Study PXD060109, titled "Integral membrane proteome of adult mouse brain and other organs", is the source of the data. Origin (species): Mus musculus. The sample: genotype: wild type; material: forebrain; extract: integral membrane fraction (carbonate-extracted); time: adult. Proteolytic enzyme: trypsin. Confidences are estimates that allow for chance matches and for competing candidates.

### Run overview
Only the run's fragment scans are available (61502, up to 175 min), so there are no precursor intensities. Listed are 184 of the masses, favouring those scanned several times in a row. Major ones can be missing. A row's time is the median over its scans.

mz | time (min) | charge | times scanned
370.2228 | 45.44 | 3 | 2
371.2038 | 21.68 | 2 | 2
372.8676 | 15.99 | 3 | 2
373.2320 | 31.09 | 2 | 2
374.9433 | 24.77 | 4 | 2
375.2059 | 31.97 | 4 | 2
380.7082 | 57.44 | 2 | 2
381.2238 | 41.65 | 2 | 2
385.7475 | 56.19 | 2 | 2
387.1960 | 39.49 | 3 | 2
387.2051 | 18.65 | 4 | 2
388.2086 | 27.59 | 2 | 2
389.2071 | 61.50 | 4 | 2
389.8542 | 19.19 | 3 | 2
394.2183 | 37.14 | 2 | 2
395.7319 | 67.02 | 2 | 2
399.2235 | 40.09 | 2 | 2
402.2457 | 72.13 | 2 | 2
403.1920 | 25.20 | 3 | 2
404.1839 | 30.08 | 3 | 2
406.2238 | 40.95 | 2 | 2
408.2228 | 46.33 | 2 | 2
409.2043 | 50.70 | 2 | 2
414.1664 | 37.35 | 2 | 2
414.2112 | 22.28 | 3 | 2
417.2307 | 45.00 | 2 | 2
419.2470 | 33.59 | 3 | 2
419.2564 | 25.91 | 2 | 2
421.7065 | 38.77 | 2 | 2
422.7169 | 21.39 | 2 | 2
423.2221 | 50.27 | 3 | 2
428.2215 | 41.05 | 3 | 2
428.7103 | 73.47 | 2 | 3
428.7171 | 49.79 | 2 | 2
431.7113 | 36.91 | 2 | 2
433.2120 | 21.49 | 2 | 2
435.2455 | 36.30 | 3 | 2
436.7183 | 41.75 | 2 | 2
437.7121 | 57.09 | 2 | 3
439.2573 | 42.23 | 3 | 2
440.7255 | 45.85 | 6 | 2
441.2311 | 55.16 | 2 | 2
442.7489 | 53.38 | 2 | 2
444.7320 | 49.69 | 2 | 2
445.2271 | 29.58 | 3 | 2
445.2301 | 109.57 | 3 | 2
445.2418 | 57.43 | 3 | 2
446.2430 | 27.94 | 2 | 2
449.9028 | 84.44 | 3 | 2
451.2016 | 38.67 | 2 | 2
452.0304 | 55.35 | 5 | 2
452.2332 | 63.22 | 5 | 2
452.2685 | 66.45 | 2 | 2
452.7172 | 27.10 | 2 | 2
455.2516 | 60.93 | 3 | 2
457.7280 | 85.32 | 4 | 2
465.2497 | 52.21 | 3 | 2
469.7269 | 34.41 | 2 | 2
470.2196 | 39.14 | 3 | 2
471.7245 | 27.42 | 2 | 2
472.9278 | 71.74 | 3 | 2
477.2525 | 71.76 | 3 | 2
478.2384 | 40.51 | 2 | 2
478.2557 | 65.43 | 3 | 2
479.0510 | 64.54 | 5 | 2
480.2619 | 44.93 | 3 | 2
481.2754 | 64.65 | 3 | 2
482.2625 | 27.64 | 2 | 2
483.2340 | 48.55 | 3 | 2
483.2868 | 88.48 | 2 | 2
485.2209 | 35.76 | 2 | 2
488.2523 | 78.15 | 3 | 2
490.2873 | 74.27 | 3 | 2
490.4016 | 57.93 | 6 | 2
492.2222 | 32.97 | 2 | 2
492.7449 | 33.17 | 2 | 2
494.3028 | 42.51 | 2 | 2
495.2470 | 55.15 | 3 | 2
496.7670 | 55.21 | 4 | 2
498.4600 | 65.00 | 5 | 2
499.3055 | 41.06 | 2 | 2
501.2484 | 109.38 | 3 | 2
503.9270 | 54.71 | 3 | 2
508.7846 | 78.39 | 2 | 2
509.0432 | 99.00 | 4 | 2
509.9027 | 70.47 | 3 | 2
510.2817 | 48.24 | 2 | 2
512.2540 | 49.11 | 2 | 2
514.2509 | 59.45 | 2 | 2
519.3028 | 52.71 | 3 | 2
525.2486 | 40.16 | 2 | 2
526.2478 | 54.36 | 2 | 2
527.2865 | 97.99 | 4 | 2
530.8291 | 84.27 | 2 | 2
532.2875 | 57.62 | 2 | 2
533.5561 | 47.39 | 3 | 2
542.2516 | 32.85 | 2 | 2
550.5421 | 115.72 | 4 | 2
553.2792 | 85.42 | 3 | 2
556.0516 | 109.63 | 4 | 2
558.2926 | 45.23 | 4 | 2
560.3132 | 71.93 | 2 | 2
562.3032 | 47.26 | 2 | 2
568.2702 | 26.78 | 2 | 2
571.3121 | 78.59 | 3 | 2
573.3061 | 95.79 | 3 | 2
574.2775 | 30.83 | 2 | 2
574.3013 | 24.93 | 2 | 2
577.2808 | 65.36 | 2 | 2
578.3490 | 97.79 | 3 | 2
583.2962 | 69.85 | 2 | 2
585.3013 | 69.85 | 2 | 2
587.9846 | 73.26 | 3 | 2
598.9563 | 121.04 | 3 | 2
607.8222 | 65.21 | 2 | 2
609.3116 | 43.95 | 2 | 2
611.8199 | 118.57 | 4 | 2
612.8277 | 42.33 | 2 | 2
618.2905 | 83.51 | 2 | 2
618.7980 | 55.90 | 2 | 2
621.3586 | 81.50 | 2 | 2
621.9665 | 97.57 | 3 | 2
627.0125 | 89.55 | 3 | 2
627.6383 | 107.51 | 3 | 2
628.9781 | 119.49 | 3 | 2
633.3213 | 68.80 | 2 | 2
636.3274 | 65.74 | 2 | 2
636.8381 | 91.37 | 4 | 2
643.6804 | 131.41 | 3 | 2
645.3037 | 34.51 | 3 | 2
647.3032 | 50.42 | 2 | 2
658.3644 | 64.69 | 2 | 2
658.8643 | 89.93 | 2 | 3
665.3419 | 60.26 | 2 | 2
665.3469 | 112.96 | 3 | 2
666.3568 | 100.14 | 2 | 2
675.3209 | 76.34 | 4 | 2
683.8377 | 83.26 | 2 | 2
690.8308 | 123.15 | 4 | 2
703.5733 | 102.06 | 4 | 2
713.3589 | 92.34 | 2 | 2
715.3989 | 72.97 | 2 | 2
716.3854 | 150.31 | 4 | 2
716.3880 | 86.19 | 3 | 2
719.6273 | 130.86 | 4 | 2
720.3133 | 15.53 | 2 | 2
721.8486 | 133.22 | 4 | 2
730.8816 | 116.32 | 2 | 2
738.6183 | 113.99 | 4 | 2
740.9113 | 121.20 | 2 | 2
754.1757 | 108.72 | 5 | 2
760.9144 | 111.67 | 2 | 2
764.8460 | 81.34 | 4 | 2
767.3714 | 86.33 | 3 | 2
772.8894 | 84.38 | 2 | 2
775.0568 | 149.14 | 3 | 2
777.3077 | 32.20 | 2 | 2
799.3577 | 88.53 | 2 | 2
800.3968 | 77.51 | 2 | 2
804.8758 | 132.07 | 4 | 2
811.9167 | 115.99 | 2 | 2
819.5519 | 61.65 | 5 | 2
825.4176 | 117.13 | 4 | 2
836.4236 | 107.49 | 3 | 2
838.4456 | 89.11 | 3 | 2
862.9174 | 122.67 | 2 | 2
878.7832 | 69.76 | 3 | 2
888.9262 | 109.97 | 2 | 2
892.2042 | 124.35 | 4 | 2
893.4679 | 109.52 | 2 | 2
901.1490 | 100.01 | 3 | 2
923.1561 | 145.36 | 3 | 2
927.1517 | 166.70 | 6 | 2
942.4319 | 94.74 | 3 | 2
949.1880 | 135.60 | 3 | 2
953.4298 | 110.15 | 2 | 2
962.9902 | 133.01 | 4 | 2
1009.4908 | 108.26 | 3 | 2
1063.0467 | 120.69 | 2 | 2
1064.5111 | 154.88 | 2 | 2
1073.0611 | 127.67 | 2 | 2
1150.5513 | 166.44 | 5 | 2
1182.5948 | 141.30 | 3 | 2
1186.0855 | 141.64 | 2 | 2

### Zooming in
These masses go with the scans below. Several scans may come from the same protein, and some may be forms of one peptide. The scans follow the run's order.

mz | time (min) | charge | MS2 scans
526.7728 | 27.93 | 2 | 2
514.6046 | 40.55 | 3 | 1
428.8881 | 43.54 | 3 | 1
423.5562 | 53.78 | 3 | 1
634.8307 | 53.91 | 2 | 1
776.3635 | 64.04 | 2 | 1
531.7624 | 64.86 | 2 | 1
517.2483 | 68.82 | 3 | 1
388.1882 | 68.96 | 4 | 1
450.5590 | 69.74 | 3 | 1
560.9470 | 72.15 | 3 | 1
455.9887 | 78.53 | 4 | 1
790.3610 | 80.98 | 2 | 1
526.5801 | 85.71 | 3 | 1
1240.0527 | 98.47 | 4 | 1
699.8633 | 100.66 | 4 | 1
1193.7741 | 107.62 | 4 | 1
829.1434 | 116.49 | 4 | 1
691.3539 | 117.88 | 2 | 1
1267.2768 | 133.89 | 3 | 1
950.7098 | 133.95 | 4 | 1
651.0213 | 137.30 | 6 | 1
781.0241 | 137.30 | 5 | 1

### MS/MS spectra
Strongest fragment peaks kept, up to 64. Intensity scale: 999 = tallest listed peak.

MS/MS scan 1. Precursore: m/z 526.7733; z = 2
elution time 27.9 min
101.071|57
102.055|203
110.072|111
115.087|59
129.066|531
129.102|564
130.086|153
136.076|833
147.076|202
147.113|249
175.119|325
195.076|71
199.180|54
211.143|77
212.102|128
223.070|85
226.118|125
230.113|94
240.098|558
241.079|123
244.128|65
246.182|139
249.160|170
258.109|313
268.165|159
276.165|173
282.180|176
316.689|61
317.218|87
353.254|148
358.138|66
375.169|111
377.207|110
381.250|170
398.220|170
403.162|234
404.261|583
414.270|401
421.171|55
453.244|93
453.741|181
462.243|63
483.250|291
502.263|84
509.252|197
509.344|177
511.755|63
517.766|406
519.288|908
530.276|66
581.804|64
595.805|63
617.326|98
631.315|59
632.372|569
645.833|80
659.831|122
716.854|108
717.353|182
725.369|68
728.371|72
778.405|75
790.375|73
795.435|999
Top candidate: EQYIDKTR
Confidence: 0.99
Source protein: A-type potassium channel modulatory protein DPP6 (Dpp6, Q9Z218)
Ions assigned:
101.071 → immonium Q
102.055 → a1
136.076 → immonium Y
175.119 → y1
230.113 → a2
240.098 → b2-H2O
241.079 → b2-NH3
244.128 → internal DK
258.109 → b2
276.165 → y2
316.689 → y5²⁺
398.220 → y6²⁺
403.162 → b3-H2O
404.261 → y3
421.171 → b3
453.244 → y7-H2O²⁺
453.741 → y7-NH3²⁺
502.263 → y4-NH3
517.766 → precursor-H2O²⁺
519.288 → y4
632.372 → y5
778.405 → y6-NH3
795.435 → y6

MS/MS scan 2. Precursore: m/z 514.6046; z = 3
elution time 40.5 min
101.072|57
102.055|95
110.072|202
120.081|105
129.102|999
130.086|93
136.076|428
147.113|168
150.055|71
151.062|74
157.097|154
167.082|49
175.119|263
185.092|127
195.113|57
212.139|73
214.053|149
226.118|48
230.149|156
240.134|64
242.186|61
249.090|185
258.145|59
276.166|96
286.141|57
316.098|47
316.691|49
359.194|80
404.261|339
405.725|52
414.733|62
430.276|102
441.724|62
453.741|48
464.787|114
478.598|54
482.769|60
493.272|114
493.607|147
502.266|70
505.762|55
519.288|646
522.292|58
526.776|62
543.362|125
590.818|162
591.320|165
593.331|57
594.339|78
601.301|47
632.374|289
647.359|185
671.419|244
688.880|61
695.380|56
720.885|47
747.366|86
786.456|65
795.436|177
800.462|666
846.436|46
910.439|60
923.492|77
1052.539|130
Compared with scan 1, this peptide measures about 489.26 Da heavier. Shared peaks include scan 1's y1, y2, y3, y4, y5, y5²⁺ and y6. Shifted by that mass: that scan's b2 to 747.366 (b6 here), b3 to 910.439 (b7 here).
Top candidate: TM[Oxidation]LKEQYIDKTR
Confidence: 0.99
Source protein: A-type potassium channel modulatory protein DPP6 (Dpp6, Q9Z218)
Ions assigned:
101.072 → immonium Q
102.055 → immonium E
136.076 → immonium Y
175.119 → y1
185.092 → b2-CH4SO
249.090 → b2
276.166 → y2
316.691 → y5²⁺
404.261 → y3
453.741 → y7-NH3²⁺
493.272 → precursor-CH4SO³⁺
493.607 → precursor-CH4SO³⁺ iso1
502.266 → y4-NH3
519.288 → y4
526.776 → y8²⁺
590.818 → y9²⁺
591.320 → y9²⁺ iso1
601.301 → b5-H2O
632.374 → y5
647.359 → y10²⁺
688.880 → y11-CH4SO²⁺
720.885 → y11²⁺
747.366 → b6
795.436 → y6
846.436 → b7-CH4SO
910.439 → b7
923.492 → y7
1052.539 → y8

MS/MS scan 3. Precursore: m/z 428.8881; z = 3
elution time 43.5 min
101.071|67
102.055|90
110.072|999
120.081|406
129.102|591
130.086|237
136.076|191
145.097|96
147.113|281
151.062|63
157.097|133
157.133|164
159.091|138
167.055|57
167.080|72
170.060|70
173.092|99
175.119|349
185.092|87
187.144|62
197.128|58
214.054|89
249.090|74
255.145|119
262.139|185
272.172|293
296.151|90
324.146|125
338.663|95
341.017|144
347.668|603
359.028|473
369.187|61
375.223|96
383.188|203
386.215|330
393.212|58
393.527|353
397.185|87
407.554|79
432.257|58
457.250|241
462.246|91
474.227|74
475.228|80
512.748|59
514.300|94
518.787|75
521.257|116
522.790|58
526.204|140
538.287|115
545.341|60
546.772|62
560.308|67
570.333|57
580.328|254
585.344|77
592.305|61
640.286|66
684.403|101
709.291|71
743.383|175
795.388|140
Compared with scan 2, the neutral mass is about 257.15 Da lighter. Recurring here: that scan's b2. Shifted by that mass: that scan's y3 to 147.113 (y1 here), y4 to 262.139 (y2 here), y5 to 375.223 (y3 here), y6 to 538.287 (y4 here), y8 to 795.388 (y6 here).
Top candidate: TM[Oxidation]LKEQYIDK
Confidence: 0.99
Source protein: A-type potassium channel modulatory protein DPP6 (Dpp6, Q9Z218)
Ions assigned:
101.071 → immonium Q
102.055 → immonium E
129.102 → y1-H2O
130.086 → y1-NH3
136.076 → immonium Y
147.113 → y1
185.092 → b2-CH4SO
249.090 → b2
262.139 → y2
375.223 → y3
407.554 → precursor-CH4SO³⁺
462.246 → y7²⁺
518.787 → y8²⁺
521.257 → y4-NH3
538.287 → y4
560.308 → y9-CH4SO²⁺
592.305 → y9²⁺
795.388 → y6

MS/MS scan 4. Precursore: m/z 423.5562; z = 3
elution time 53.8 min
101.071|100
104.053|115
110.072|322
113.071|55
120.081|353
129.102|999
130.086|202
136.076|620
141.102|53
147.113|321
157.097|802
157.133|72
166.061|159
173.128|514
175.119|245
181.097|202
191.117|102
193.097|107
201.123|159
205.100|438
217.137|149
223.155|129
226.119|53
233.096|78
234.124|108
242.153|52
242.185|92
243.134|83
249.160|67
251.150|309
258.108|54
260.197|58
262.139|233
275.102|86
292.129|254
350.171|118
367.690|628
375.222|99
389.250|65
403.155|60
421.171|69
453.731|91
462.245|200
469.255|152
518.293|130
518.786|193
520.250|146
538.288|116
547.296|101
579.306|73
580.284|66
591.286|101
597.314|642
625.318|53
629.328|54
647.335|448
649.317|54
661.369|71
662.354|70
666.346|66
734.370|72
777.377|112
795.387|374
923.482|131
Relative to scan 3, this peptide measures about 16.00 Da lighter. Shared peaks include scan 3's y1, y2, y3, y4, y6, y7²⁺ and y8²⁺. Shifted by that mass: that scan's b2 to 233.096.
Top candidate: TMLKEQYIDK
Confidence: 0.99
Source protein: A-type potassium channel modulatory protein DPP6 (Dpp6, Q9Z218)
Ions assigned:
101.071 → immonium Q
104.053 → immonium M
129.102 → y1-H2O
130.086 → y1-NH3
136.076 → immonium Y
147.113 → y1
205.100 → a2
233.096 → b2
262.139 → y2
375.222 → y3
421.171 → internal EQY
453.731 → y7-NH3²⁺
462.245 → y7²⁺
518.786 → y8²⁺
538.288 → y4
649.317 → y5-NH3
666.346 → y5
777.377 → y6-H2O
795.387 → y6
923.482 → y7

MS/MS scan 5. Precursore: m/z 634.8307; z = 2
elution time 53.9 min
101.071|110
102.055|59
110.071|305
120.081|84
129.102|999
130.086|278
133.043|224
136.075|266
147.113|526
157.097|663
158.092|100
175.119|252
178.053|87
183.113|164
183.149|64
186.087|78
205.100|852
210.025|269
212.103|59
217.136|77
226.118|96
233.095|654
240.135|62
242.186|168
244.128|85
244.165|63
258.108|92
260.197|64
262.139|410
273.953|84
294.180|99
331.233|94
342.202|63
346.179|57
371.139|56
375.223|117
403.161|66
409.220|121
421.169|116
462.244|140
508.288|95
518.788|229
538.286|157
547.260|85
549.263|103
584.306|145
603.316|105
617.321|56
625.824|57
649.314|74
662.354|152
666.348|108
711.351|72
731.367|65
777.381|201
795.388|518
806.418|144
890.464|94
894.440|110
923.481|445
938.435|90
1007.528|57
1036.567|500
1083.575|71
Same neutral mass as scan 4, in a different charge state and at about the same time. Recurring here: that scan's y2, y3, y4, y5, y6, y7, y7²⁺ and y8²⁺.
Top candidate: TMLKEQYIDK
Confidence: 0.99
Source protein: A-type potassium channel modulatory protein DPP6 (Dpp6, Q9Z218)
Ions assigned:
101.071 → immonium Q
102.055 → immonium E
129.102 → y1-H2O
130.086 → y1-NH3
136.075 → immonium Y
147.113 → y1
205.100 → a2
233.095 → b2
242.186 → internal LK
244.128 → y2-H2O
258.108 → internal EQ
262.139 → y2
346.179 → b3
375.223 → y3
403.161 → internal EQY-H2O
421.169 → internal EQY
462.244 → y7²⁺
518.788 → y8²⁺
538.286 → y4
549.263 → internal KEQY
584.306 → y9²⁺
603.316 → b5
625.824 → precursor-H2O²⁺
649.314 → y5-NH3
666.348 → y5
777.381 → y6-H2O
795.388 → y6
894.440 → b7
923.481 → y7
1007.528 → b8
1036.567 → y8

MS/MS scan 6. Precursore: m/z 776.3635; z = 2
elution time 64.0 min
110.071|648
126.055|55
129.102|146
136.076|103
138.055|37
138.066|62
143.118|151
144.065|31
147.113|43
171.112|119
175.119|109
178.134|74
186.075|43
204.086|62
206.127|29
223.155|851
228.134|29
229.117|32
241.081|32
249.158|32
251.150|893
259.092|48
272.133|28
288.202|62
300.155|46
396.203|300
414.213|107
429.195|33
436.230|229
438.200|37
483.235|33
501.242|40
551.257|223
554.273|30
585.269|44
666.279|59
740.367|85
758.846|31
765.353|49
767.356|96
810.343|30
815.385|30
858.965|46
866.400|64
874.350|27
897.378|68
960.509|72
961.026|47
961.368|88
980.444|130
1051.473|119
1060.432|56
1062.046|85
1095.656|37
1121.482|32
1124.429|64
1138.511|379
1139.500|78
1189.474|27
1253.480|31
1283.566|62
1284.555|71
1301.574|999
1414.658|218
Top candidate: HLYSANTVDDFNR
Confidence: 0.99
Source protein: A-type potassium channel modulatory protein DPP6 (Dpp6, Q9Z218)
Ions assigned:
110.071 → immonium H
136.076 → immonium Y
175.119 → y1
223.155 → a2
251.150 → b2
272.133 → y2-NH3
396.203 → b3-H2O
414.213 → b3
436.230 → y3
483.235 → b4-H2O
501.242 → b4
551.257 → y4
554.273 → b5-H2O
666.279 → y5
765.353 → y6
767.356 → precursor-H2O²⁺
866.400 → y7
980.444 → y8
1051.473 → y9
1121.482 → y10-NH3
1138.511 → y10
1283.566 → y11-H2O
1284.555 → y11-NH3
1301.574 → y11
1414.658 → y12

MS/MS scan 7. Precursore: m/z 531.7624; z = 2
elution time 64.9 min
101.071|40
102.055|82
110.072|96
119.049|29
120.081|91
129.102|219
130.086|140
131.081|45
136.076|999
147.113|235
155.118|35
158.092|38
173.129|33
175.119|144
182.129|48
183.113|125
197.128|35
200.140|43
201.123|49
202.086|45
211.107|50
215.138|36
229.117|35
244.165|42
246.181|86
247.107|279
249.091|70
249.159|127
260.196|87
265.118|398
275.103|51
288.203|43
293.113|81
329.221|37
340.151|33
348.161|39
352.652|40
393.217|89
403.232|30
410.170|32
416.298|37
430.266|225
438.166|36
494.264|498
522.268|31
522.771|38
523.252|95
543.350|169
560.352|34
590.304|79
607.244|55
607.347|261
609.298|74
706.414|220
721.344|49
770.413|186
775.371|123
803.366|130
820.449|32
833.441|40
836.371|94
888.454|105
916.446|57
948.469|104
Top candidate: EYYITM[Oxidation]VK
Confidence: 0.99
Source protein: A-type potassium channel modulatory protein DPP6 (Dpp6, Q9Z218) (or a close relative)
Ions assigned:
102.055 → a1
129.102 → y1-H2O
130.086 → y1-NH3
136.076 → immonium Y
147.113 → y1
197.128 → internal IT-H2O
215.138 → internal IT
246.181 → y2
249.091 → internal TM[Oxidation]
265.118 → a2
275.103 → b2-H2O
293.113 → b2
329.221 → y3-CH4SO
348.161 → internal TM[Oxidation]V
393.217 → y3
430.266 → y4-CH4SO
438.166 → b3-H2O
494.264 → y4
523.252 → precursor-NH3²⁺
543.350 → y5-CH4SO
607.347 → y5
706.414 → y6-CH4SO
770.413 → y6
916.446 → y7-NH3

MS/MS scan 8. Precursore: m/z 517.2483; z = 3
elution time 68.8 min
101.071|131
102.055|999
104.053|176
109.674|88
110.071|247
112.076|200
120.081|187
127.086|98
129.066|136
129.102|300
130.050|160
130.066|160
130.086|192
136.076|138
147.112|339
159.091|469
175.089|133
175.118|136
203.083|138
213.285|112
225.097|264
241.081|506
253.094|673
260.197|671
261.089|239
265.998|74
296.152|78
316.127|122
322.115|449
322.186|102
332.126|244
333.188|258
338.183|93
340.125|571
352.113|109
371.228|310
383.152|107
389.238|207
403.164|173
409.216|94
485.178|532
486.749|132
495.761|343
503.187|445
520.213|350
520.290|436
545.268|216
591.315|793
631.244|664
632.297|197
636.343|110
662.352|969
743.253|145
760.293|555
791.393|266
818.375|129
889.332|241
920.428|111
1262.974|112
Top candidate: SHIAHWWSPDGTR
Confidence: 0.90
Source protein: A-type potassium channel modulatory protein DPP6 (Dpp6, Q9Z218)
Ions assigned:
110.071 → immonium H
159.091 → immonium W
175.118 → y1
225.097 → b2
333.188 → y3
338.183 → b3
409.216 → b4
545.268 → y5
632.297 → y6
818.375 → y7
Probable second peptide in the scan: DHSYQEEAAMELK (3+, m/z 517.56): y1 147.112, b2 253.094, y2 260.197, b3 340.125, y3 389.238, b4 503.187, y5 591.315, b5 631.244, y6 662.352, y7 791.393, b7 889.332

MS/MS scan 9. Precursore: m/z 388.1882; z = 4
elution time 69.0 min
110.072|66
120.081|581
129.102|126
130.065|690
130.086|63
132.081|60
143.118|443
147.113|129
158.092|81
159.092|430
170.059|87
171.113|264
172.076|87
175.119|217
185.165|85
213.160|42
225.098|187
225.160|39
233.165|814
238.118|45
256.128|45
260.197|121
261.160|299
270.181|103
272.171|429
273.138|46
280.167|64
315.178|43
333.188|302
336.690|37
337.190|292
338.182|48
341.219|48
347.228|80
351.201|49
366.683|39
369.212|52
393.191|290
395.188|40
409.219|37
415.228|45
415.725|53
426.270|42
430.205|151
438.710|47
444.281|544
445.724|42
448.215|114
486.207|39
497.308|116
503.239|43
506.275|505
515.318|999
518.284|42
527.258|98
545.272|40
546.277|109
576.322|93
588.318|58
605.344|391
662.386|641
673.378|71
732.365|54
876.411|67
Same neutral mass as scan 8, in a different charge state and at about the same time. Recurring here: that scan's b2, b3, b4, y1, y3 and y5.
Top candidate: SHIAHWWSPDGTR
Confidence: 0.99
Source protein: A-type potassium channel modulatory protein DPP6 (Dpp6, Q9Z218)
Ions assigned:
110.072 → immonium H
158.092 → y1-NH3
159.092 → immonium W
175.119 → y1
225.098 → b2
273.138 → y5²⁺
315.178 → y3-H2O
333.188 → y3
338.182 → b3
366.683 → b6²⁺
409.219 → b4
430.205 → y4-H2O
448.215 → y4
503.239 → b8²⁺
518.284 → a5
527.258 → y5-H2O
545.272 → y5
546.277 → b5
Probable second peptide in the scan: LFAPSIK (2+, m/z 388.24): y1 147.113, y2 260.197, b2 261.160, y3 347.228, y4 444.281, y5 515.318, y6 662.386

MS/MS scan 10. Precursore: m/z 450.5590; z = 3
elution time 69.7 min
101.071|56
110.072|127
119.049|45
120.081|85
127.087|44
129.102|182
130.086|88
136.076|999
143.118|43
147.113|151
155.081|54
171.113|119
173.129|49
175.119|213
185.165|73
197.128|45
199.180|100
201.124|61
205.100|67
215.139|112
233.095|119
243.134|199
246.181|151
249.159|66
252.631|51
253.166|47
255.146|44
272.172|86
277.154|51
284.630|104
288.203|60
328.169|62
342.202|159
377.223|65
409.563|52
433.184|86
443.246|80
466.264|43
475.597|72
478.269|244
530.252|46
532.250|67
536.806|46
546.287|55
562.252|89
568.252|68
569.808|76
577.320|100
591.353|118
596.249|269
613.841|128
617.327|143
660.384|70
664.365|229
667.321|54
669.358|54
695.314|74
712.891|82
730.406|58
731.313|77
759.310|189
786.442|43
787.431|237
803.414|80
Top candidate: M[Oxidation]REYYITMVK
Confidence: 0.99
Source protein: A-type potassium channel modulatory protein DPP6 (Dpp6, Q9Z218)
Ions assigned:
129.102 → y1-H2O
130.086 → y1-NH3
136.076 → immonium Y
147.113 → y1
246.181 → y2
377.223 → y3
433.184 → b3
478.269 → y4
532.250 → b4-CH4SO
568.252 → a4
591.353 → y5
596.249 → b4
695.314 → b5-CH4SO
731.313 → a5
759.310 → b5

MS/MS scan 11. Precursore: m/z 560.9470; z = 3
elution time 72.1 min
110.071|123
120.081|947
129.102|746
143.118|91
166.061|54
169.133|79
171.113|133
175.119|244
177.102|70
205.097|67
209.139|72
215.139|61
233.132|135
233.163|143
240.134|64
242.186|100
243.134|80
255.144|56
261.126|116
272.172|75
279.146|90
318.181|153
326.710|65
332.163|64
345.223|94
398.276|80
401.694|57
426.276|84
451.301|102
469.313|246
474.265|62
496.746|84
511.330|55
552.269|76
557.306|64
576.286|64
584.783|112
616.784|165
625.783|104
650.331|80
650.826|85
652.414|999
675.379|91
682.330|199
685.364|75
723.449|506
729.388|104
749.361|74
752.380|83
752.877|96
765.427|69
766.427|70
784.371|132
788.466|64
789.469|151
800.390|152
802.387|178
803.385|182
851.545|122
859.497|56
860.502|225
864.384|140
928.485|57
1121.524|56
Top candidate: LGFLEEKDQM[Oxidation]EAVR
Confidence: 0.99
Source protein: A-type potassium channel modulatory protein DPP6 (Dpp6, Q9Z218)
Ions assigned:
120.081 → immonium F
143.118 → a2
171.113 → b2
175.119 → y1
318.181 → b3
345.223 → y3
474.265 → y4
496.746 → y8²⁺
552.269 → y9-H2O²⁺
557.306 → y5-CH4SO
616.784 → y10-H2O²⁺
625.783 → y10²⁺
650.331 → y11-CH4SO²⁺
650.826 → y11-CH4SO²⁺ iso1
682.330 → y11²⁺
685.364 → y6-CH4SO
749.361 → y6
784.371 → y13²⁺
800.390 → y7-CH4SO
864.384 → y7
928.485 → y8-CH4SO
1121.524 → y9
Probable second peptide in the scan: VGLKAPGIIPR (2+, m/z 560.86): y2 272.172, b4 398.276, b5 469.313, y6 652.414, y7 723.449, y8 851.545

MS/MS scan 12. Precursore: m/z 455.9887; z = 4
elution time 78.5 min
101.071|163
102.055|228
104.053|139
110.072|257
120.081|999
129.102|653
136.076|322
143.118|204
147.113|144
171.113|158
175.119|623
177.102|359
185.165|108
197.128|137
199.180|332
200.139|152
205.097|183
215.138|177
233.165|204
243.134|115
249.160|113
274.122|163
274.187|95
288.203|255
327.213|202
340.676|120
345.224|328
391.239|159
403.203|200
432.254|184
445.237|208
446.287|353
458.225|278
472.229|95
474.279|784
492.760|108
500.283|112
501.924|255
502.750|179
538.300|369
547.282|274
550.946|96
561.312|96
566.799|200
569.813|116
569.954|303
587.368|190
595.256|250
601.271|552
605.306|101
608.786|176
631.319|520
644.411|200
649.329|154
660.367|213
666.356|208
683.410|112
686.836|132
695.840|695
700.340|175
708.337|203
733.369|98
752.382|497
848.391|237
Top candidate: unknown
Several fragments fit a peptide of similar m/z: RWEEVQSYIR (3+, m/z 455.90): y1 175.119, y2 288.203, b3 472.229, y4 538.300, b4 601.271, y5 666.356, b5 700.340

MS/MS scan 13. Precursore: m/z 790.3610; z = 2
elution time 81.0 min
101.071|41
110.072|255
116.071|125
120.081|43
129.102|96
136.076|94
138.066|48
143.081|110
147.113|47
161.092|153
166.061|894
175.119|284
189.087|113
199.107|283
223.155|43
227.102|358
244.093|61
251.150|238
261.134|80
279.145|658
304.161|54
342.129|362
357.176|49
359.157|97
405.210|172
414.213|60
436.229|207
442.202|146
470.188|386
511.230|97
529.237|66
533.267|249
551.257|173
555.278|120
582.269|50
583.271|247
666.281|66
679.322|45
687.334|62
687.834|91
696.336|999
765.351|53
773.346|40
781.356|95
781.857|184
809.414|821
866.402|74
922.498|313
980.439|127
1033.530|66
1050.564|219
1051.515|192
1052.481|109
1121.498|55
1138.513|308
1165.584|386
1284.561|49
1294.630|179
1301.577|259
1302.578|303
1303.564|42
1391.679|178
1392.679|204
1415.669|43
Relative to scan 6, the neutral mass is about 27.99 Da heavier. Recurring here: scan 6's y3, y4, y5, y6, y7, y8, y10 and y11. Moved by the same mass: scan 6's b2 to 279.145, b3 to 442.202, b4 to 529.237.
Top candidate: [Formyl]-HLYSANTVDDFNR
Confidence: 0.85
Source protein: A-type potassium channel modulatory protein DPP6 (Dpp6, Q9Z218)
Ions assigned:
110.072 → immonium H
120.081 → immonium F
136.076 → immonium Y
138.066 → a1
166.061 → b1
175.119 → y1
251.150 → a2
261.134 → b2-H2O
279.145 → b2
414.213 → a3
436.229 → y3
442.202 → b3
511.230 → b4-H2O
529.237 → b4
551.257 → y4
582.269 → b5-H2O
666.281 → y5
765.351 → y6
781.356 → precursor-H2O²⁺
866.402 → y7
980.439 → y8
1121.498 → y10-NH3
1138.513 → y10
1284.561 → y11-NH3
1301.577 → y11
1302.578 → y11 iso1

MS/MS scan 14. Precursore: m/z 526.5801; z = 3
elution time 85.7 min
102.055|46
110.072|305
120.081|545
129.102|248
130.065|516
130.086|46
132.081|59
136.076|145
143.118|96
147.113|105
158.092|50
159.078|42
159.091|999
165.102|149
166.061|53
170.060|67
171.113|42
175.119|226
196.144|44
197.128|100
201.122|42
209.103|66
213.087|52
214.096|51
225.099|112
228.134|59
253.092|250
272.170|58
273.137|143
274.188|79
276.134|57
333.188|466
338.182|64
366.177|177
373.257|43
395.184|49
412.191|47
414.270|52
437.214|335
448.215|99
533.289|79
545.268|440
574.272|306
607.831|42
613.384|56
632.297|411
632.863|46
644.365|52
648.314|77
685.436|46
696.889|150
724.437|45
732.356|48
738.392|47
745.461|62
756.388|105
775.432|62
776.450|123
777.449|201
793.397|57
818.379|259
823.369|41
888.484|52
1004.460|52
Relative to scan 9, this peptide measures about 27.99 Da heavier. The peaks in common include scan 9's y1, y3, y4, y5 and y5²⁺. Moved by the same mass: that scan's b2 to 253.092, b3 to 366.177, b4 to 437.214, b5 to 574.272.
Top candidate: [Formyl]-SHIAHWWSPDGTR
Confidence: 0.70
Competing matches: S[Formyl]HIAHWWSPDGTR (prob. 0.20)
The doubt is over which residue is modified.
Source protein: A-type potassium channel modulatory protein DPP6 (Dpp6, Q9Z218)
Ions assigned (best match):
110.072 → immonium H
158.092 → y1-NH3
159.078 → internal GT
159.091 → immonium W
175.119 → y1
209.103 → internal AH
213.087 → internal PD
225.099 → a2
253.092 → b2
273.137 → y5²⁺
333.188 → y3
338.182 → a3
366.177 → b3
395.184 → internal AHW
437.214 → b4
448.215 → y4
545.268 → y5
574.272 → b5
632.297 → y6
818.379 → y7
1004.460 → y8

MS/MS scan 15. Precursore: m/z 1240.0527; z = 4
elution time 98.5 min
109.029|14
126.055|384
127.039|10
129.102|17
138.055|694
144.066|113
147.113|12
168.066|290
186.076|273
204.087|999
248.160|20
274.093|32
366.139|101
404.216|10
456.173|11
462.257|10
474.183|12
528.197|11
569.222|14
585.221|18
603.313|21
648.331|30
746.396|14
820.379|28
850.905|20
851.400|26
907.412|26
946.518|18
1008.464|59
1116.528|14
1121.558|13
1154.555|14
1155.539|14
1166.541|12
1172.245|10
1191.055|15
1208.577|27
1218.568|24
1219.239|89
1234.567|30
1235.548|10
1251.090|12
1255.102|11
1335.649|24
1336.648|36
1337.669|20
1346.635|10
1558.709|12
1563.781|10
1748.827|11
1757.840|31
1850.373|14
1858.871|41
Top candidate: none found

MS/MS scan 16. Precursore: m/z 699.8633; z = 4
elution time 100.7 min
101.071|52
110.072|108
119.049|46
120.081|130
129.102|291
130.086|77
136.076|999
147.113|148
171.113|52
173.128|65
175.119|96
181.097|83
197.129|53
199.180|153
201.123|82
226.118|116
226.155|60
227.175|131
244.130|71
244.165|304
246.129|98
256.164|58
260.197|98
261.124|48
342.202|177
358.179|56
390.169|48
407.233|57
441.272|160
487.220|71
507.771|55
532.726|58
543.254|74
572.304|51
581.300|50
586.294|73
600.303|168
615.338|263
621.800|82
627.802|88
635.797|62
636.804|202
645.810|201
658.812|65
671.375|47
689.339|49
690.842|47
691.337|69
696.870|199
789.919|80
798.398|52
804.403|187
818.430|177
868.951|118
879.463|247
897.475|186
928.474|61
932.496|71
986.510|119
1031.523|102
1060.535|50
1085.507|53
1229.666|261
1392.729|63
Top candidate: VPLM[Oxidation]ELPTYTGSVYPTVKPYHYPK
Confidence: 0.99
Source protein: A-type potassium channel modulatory protein DPP6 (Dpp6, Q9Z218)
Ions assigned:
110.072 → immonium H
129.102 → y1-H2O
130.086 → y1-NH3
136.076 → immonium Y
147.113 → y1
173.128 → internal TV-CO
197.129 → b2
201.123 → internal TV
226.118 → internal GSV-H2O
226.155 → y2-H2O
244.130 → internal GSV
244.165 → y2
261.124 → internal LM[Oxidation]
358.179 → internal PLM[Oxidation]
390.169 → internal LM[Oxidation]E
487.220 → internal PLM[Oxidation]E
507.771 → y8-NH3²⁺
586.294 → b5
600.303 → internal PLM[Oxidation]EL
615.338 → y10²⁺
696.870 → y11²⁺
789.919 → y13²⁺
804.403 → y6
818.430 → y14²⁺
868.951 → y15²⁺
879.463 → b8-H2O
897.475 → b8
932.496 → y7
1060.535 → b9
1229.666 → y10
1392.729 → y11

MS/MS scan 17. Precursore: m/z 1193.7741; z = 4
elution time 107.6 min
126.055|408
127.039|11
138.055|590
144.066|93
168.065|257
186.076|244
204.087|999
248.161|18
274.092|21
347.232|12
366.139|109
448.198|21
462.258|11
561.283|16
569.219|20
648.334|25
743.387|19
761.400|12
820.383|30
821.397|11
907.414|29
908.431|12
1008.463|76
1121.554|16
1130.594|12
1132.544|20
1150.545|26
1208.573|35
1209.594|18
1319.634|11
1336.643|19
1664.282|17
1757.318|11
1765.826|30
Top candidate: FYHITVSSSQPNSSNDNIQSITSGDWDVTK plus an N-glycan near 1445 Da; its composition is open
Confidence: 0.90
Source protein: A-type potassium channel modulatory protein DPP6 (Dpp6, Q9Z218)
Ions assigned:
138.055 → ox HexNAc fragment
144.066 → ox HexNAc fragment
168.065 → ox HexNAc-2H2O
186.076 → ox HexNAc-H2O
204.087 → ox HexNAc
248.161 → y2
347.232 → y3
366.139 → ox HexHexNAc
448.198 → b3
462.258 → y4
561.283 → b4
648.334 → y5
743.387 → b6-H2O
761.400 → b6
820.383 → y7
907.414 → y8
1008.463 → y9
1121.554 → y10
1132.544 → b10-H2O
1150.545 → b10
1208.573 → y11
1336.643 → y12
1664.282 → Y0²⁺
1765.826 → Y1²⁺

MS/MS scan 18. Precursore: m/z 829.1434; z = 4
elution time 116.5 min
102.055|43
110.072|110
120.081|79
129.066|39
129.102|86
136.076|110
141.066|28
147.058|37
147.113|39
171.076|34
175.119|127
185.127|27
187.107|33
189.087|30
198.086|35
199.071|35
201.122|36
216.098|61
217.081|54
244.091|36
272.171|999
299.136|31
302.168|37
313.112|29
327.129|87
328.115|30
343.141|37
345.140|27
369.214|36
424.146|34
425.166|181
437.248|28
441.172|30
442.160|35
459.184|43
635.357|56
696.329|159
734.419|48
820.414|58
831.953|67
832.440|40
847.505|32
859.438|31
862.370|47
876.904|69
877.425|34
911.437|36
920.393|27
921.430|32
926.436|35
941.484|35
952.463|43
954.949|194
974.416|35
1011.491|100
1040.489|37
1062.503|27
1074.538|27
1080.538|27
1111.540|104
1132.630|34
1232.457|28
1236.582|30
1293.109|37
Top candidate: AGSENPSISLHVIGLN[Deamidated]GPTHDLEM[Oxidation]MPPDDPR
Confidence: 0.40
Competing matches: AGSENPSISLHVIGLN[Deamidated]GPTHDLEMM[Oxidation]PPDDPR (prob. 0.40)
The doubt is over which residue is modified.
Source protein: A-type potassium channel modulatory protein DPP6 (Dpp6, Q9Z218), if the peptide is right
Ions assigned (best match):
102.055 → immonium E
110.072 → immonium H
129.066 → b2
175.119 → y1
189.087 → internal SE-CO
198.086 → b3-H2O
199.071 → internal SE-H2O
201.122 → internal SI
216.098 → b3
217.081 → internal SE
244.091 → internal EN
272.171 → y2
299.136 → internal NPS
327.129 → b4-H2O
328.115 → internal PDD
345.140 → b4
425.166 → internal PPDD
437.248 → internal SLHV
441.172 → b5-H2O
442.160 → b5-NH3
459.184 → b5
696.329 → y6
862.370 → y15²⁺
952.463 → y26³⁺
974.416 → y8
1062.503 → y29³⁺

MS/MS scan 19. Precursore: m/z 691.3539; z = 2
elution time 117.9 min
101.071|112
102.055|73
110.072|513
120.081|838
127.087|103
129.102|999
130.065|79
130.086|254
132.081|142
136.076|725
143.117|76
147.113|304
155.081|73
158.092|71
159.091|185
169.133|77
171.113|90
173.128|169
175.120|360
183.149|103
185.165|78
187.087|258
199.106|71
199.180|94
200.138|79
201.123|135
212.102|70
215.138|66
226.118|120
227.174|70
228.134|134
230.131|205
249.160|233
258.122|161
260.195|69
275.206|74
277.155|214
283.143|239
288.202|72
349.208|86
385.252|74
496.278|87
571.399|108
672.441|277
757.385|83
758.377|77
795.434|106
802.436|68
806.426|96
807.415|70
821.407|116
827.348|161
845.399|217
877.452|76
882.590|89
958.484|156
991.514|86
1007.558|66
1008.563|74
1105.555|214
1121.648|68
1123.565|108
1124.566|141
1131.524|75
Top candidate: IYFLST[Formyl]EDLPR
Confidence: 0.70
Competing matches: IYFLS[Formyl]TEDLPR (prob. 0.15)
The doubt is over which residue is modified.
Source protein: A-type potassium channel modulatory protein DPP6 (Dpp6, Q9Z218)
Ions assigned (best match):
102.055 → immonium E
120.081 → immonium F
136.076 → immonium Y
158.092 → y1-NH3
175.120 → y1
249.160 → a2
277.155 → b2
385.252 → y3
758.377 → y6
845.399 → y7
958.484 → y8
1105.555 → y9

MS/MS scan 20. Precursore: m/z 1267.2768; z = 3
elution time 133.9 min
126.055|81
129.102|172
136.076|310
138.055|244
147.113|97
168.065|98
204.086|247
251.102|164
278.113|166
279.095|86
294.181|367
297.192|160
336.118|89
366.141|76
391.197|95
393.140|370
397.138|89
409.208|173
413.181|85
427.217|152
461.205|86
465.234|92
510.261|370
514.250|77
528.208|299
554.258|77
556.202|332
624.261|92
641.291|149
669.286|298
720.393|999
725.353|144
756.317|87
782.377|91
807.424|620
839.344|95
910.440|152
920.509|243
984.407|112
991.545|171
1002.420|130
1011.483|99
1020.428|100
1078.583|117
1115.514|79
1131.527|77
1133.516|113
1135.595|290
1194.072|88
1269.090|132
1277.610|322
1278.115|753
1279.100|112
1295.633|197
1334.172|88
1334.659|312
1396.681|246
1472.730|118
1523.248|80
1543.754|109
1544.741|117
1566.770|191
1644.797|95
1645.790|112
Top candidate: DYGGYLSTYILPAKGENQGQTFTC[Carbamidomethyl]GSALSPITDFK
Confidence: 0.99
Source protein: A-type potassium channel modulatory protein DPP6 (Dpp6, Q9Z218)
Ions assigned:
129.102 → y1-H2O
136.076 → immonium Y
147.113 → y1
251.102 → a2
278.113 → internal YGG
279.095 → b2
294.181 → y2
297.192 → internal PAK
336.118 → b3
391.197 → y3-H2O
393.140 → b4
409.208 → y3
427.217 → internal PITD
465.234 → internal YLST
510.261 → y4
528.208 → a5
556.202 → b5
641.291 → a6
669.286 → b6
720.393 → y6
756.317 → b7
807.424 → y7
839.344 → b8-H2O
920.509 → y8
991.545 → y9
1002.420 → b9-H2O
1020.428 → b9
1078.583 → y10
1115.514 → b10-H2O
1133.516 → b10
1135.595 → y11
1194.072 → b22-NH3²⁺
1269.090 → y24-NH3²⁺
1277.610 → y24²⁺
1278.115 → y24²⁺ iso1
1295.633 → y12
1334.172 → y25²⁺
1396.681 → y13
1543.754 → y14
1644.797 → y15
1645.790 → b31²⁺

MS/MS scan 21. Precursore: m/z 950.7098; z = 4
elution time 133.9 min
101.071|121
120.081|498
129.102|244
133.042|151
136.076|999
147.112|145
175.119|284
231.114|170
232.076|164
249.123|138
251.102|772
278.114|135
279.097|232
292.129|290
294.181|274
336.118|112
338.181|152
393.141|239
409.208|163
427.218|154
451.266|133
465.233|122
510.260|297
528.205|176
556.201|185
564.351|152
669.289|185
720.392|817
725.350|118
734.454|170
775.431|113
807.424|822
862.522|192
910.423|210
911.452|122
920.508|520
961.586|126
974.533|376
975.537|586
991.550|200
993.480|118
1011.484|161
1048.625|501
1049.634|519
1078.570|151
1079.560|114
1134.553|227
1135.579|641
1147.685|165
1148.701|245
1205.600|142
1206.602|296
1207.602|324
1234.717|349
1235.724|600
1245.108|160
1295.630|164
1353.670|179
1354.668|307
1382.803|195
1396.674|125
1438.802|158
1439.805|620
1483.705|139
Same neutral mass as scan 20, at another charge and at about the same time. The peaks in common include scan 20's y4, y6, y7, y8, y9, y10, y12 and y13.
Top candidate: DYGGYLSTYILPAKGENQGQTFTC[Carbamidomethyl]GSALSPITDFK
Confidence: 0.99
Source protein: A-type potassium channel modulatory protein DPP6 (Dpp6, Q9Z218)
Ions assigned:
101.071 → immonium Q
120.081 → immonium F
129.102 → y1-H2O
133.042 → immonium C(cam)
136.076 → immonium Y
147.112 → y1
231.114 → internal TF-H2O
249.123 → internal TF
251.102 → a2
278.114 → internal YGG
279.097 → b2
294.181 → y2
336.118 → b3
393.141 → b4
409.208 → y3
427.218 → internal PITD
465.233 → internal YLST
510.260 → y4
528.205 → a5
556.201 → b5
669.289 → b6
720.392 → y6
807.424 → y7
920.508 → y8
991.550 → y9
1078.570 → y10
1295.630 → y12
1396.674 → y13
Probable second peptide in the scan: GLYQGFSVSVQGIIIYR (2+, m/z 950.52): y1 175.119, y2 338.181, y3 451.266, y4 564.351, y6 734.454, y8 961.586, y10 1147.685, y11 1234.717, y13 1438.802

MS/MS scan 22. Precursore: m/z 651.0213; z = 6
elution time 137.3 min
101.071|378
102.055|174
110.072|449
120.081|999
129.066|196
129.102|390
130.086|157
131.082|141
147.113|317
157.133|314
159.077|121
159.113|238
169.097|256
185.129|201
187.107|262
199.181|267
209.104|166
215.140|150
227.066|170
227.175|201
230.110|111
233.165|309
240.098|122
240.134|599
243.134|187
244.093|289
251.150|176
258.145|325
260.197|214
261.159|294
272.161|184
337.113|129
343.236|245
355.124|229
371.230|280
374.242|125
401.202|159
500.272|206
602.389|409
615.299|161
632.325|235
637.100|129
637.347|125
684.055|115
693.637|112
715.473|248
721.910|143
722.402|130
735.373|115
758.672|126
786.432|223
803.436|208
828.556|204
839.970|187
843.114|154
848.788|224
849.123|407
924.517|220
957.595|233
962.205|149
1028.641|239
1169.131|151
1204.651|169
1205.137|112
Top candidate: VSALEDQQFLIIHATADEKIHFQHTAELITQLIK
Confidence: 0.90
Source protein: A-type potassium channel modulatory protein DPP6 (Dpp6, Q9Z218)
Ions assigned:
101.071 → immonium Q
102.055 → immonium E
110.072 → immonium H
120.081 → immonium F
129.102 → y1-H2O
130.086 → y1-NH3
131.082 → internal SA-CO
147.113 → y1
157.133 → internal AL-CO
159.077 → internal SA
159.113 → a2
169.097 → b2-H2O
185.129 → internal AL
187.107 → b2
199.181 → internal LI-CO
209.104 → internal HA
215.140 → internal IT
227.175 → internal LI
233.165 → internal FL-CO
240.134 → b3-H2O
243.134 → internal LE
244.093 → internal DQ
251.150 → internal IH
258.145 → b3
260.197 → y2
261.159 → internal FL
272.161 → internal SAL
343.236 → a4
371.230 → b4
374.242 → internal FLI
401.202 → internal SALE
500.272 → b5
602.389 → y5
615.299 → b6
715.473 → y6
828.556 → y7
839.970 → y14²⁺
848.788 → y22³⁺
849.123 → y22³⁺ iso1
957.595 → y8
1028.641 → y9

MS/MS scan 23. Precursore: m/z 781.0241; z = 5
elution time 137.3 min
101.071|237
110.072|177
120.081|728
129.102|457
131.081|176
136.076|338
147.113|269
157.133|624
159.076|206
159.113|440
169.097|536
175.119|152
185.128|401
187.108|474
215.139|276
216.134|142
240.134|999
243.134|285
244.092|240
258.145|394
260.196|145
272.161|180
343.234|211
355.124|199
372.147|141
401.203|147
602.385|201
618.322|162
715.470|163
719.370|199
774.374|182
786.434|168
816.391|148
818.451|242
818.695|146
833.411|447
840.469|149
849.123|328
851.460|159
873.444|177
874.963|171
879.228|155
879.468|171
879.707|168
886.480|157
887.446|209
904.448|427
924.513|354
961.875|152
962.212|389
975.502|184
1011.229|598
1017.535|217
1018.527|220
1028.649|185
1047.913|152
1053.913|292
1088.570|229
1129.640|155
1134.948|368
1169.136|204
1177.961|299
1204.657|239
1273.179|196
Same neutral mass as scan 22, at another charge and at about the same time. Recurring here: scan 22's b2, b3, y1, y2, y5 and y6.
Top candidate: VSALEDQQFLIIHATADEKIHFQHTAELITQLIK
Confidence: 0.90
Source protein: A-type potassium channel modulatory protein DPP6 (Dpp6, Q9Z218)
Ions assigned:
101.071 → immonium Q
110.072 → immonium H
120.081 → immonium F
129.102 → y1-H2O
147.113 → y1
159.113 → a2
169.097 → b2-H2O
187.108 → b2
240.134 → b3-H2O
258.145 → b3
260.196 → y2
272.161 → internal SAL
401.203 → internal SALE
602.385 → y5
715.470 → y6
886.480 → y23³⁺
961.875 → y25³⁺
962.212 → y25³⁺ iso1

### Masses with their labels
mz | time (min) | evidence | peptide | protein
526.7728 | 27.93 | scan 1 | EQYIDKTR | Dpp6
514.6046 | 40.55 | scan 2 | TM[Oxidation]LKEQYIDKTR | Dpp6
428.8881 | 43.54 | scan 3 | TM[Oxidation]LKEQYIDK | Dpp6
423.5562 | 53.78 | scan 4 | TMLKEQYIDK | Dpp6
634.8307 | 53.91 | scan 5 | TMLKEQYIDK | Dpp6
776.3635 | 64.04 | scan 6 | HLYSANTVDDFNR | Dpp6
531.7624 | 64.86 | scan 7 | EYYITM[Oxidation]VK | Dpp6 (or a close relative)
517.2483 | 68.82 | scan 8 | SHIAHWWSPDGTR | Dpp6
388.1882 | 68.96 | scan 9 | SHIAHWWSPDGTR | Dpp6
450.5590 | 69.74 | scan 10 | M[Oxidation]REYYITMVK | Dpp6
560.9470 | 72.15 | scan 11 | LGFLEEKDQM[Oxidation]EAVR | Dpp6
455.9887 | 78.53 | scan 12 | unlabelled | -
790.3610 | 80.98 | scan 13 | [Formyl]-HLYSANTVDDFNR | Dpp6
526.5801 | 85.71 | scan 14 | [Formyl]-SHIAHWWSPDGTR (site uncertain) | Dpp6
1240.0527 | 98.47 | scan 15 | unlabelled | -
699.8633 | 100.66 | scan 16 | VPLM[Oxidation]ELPTYTGSVYPTVKPYHYPK | Dpp6
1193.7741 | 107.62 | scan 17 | FYHITVSSSQPNSSNDNIQSITSGDWDVTK plus an N-glycan near 1445 Da; its composition is open | Dpp6
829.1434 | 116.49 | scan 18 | AGSENPSISLHVIGLN[Deamidated]GPTHDLEM[Oxidation]MPPDDPR (only a guess) | Dpp6, if the peptide is right
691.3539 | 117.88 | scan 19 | IYFLST[Formyl]EDLPR (site uncertain) | Dpp6
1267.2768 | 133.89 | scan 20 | DYGGYLSTYILPAKGENQGQTFTC[Carbamidomethyl]GSALSPITDFK | Dpp6
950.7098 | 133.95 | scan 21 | DYGGYLSTYILPAKGENQGQTFTC[Carbamidomethyl]GSALSPITDFK | Dpp6
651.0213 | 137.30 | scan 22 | VSALEDQQFLIIHATADEKIHFQHTAELITQLIK | Dpp6
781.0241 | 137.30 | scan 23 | VSALEDQQFLIIHATADEKIHFQHTAELITQLIK | Dpp6

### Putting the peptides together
- Scans 1, 2, 3, 4, 5, 6, 7, 8, 9, 10, 11, 13, 14, 16, 17, 19, 20, 21, 22 and 23: 13 peptides of A-type potassium channel modulatory protein DPP6 (Dpp6, Q9Z218). These scans cover residues 239-251, 262-285, 317-326, 399-428, 439-449, 452-464, 619-644, 651-685 and 715-748 of its 804 residues. 1 of the peptides could also come from a close relative. Scan 18 may belong here too.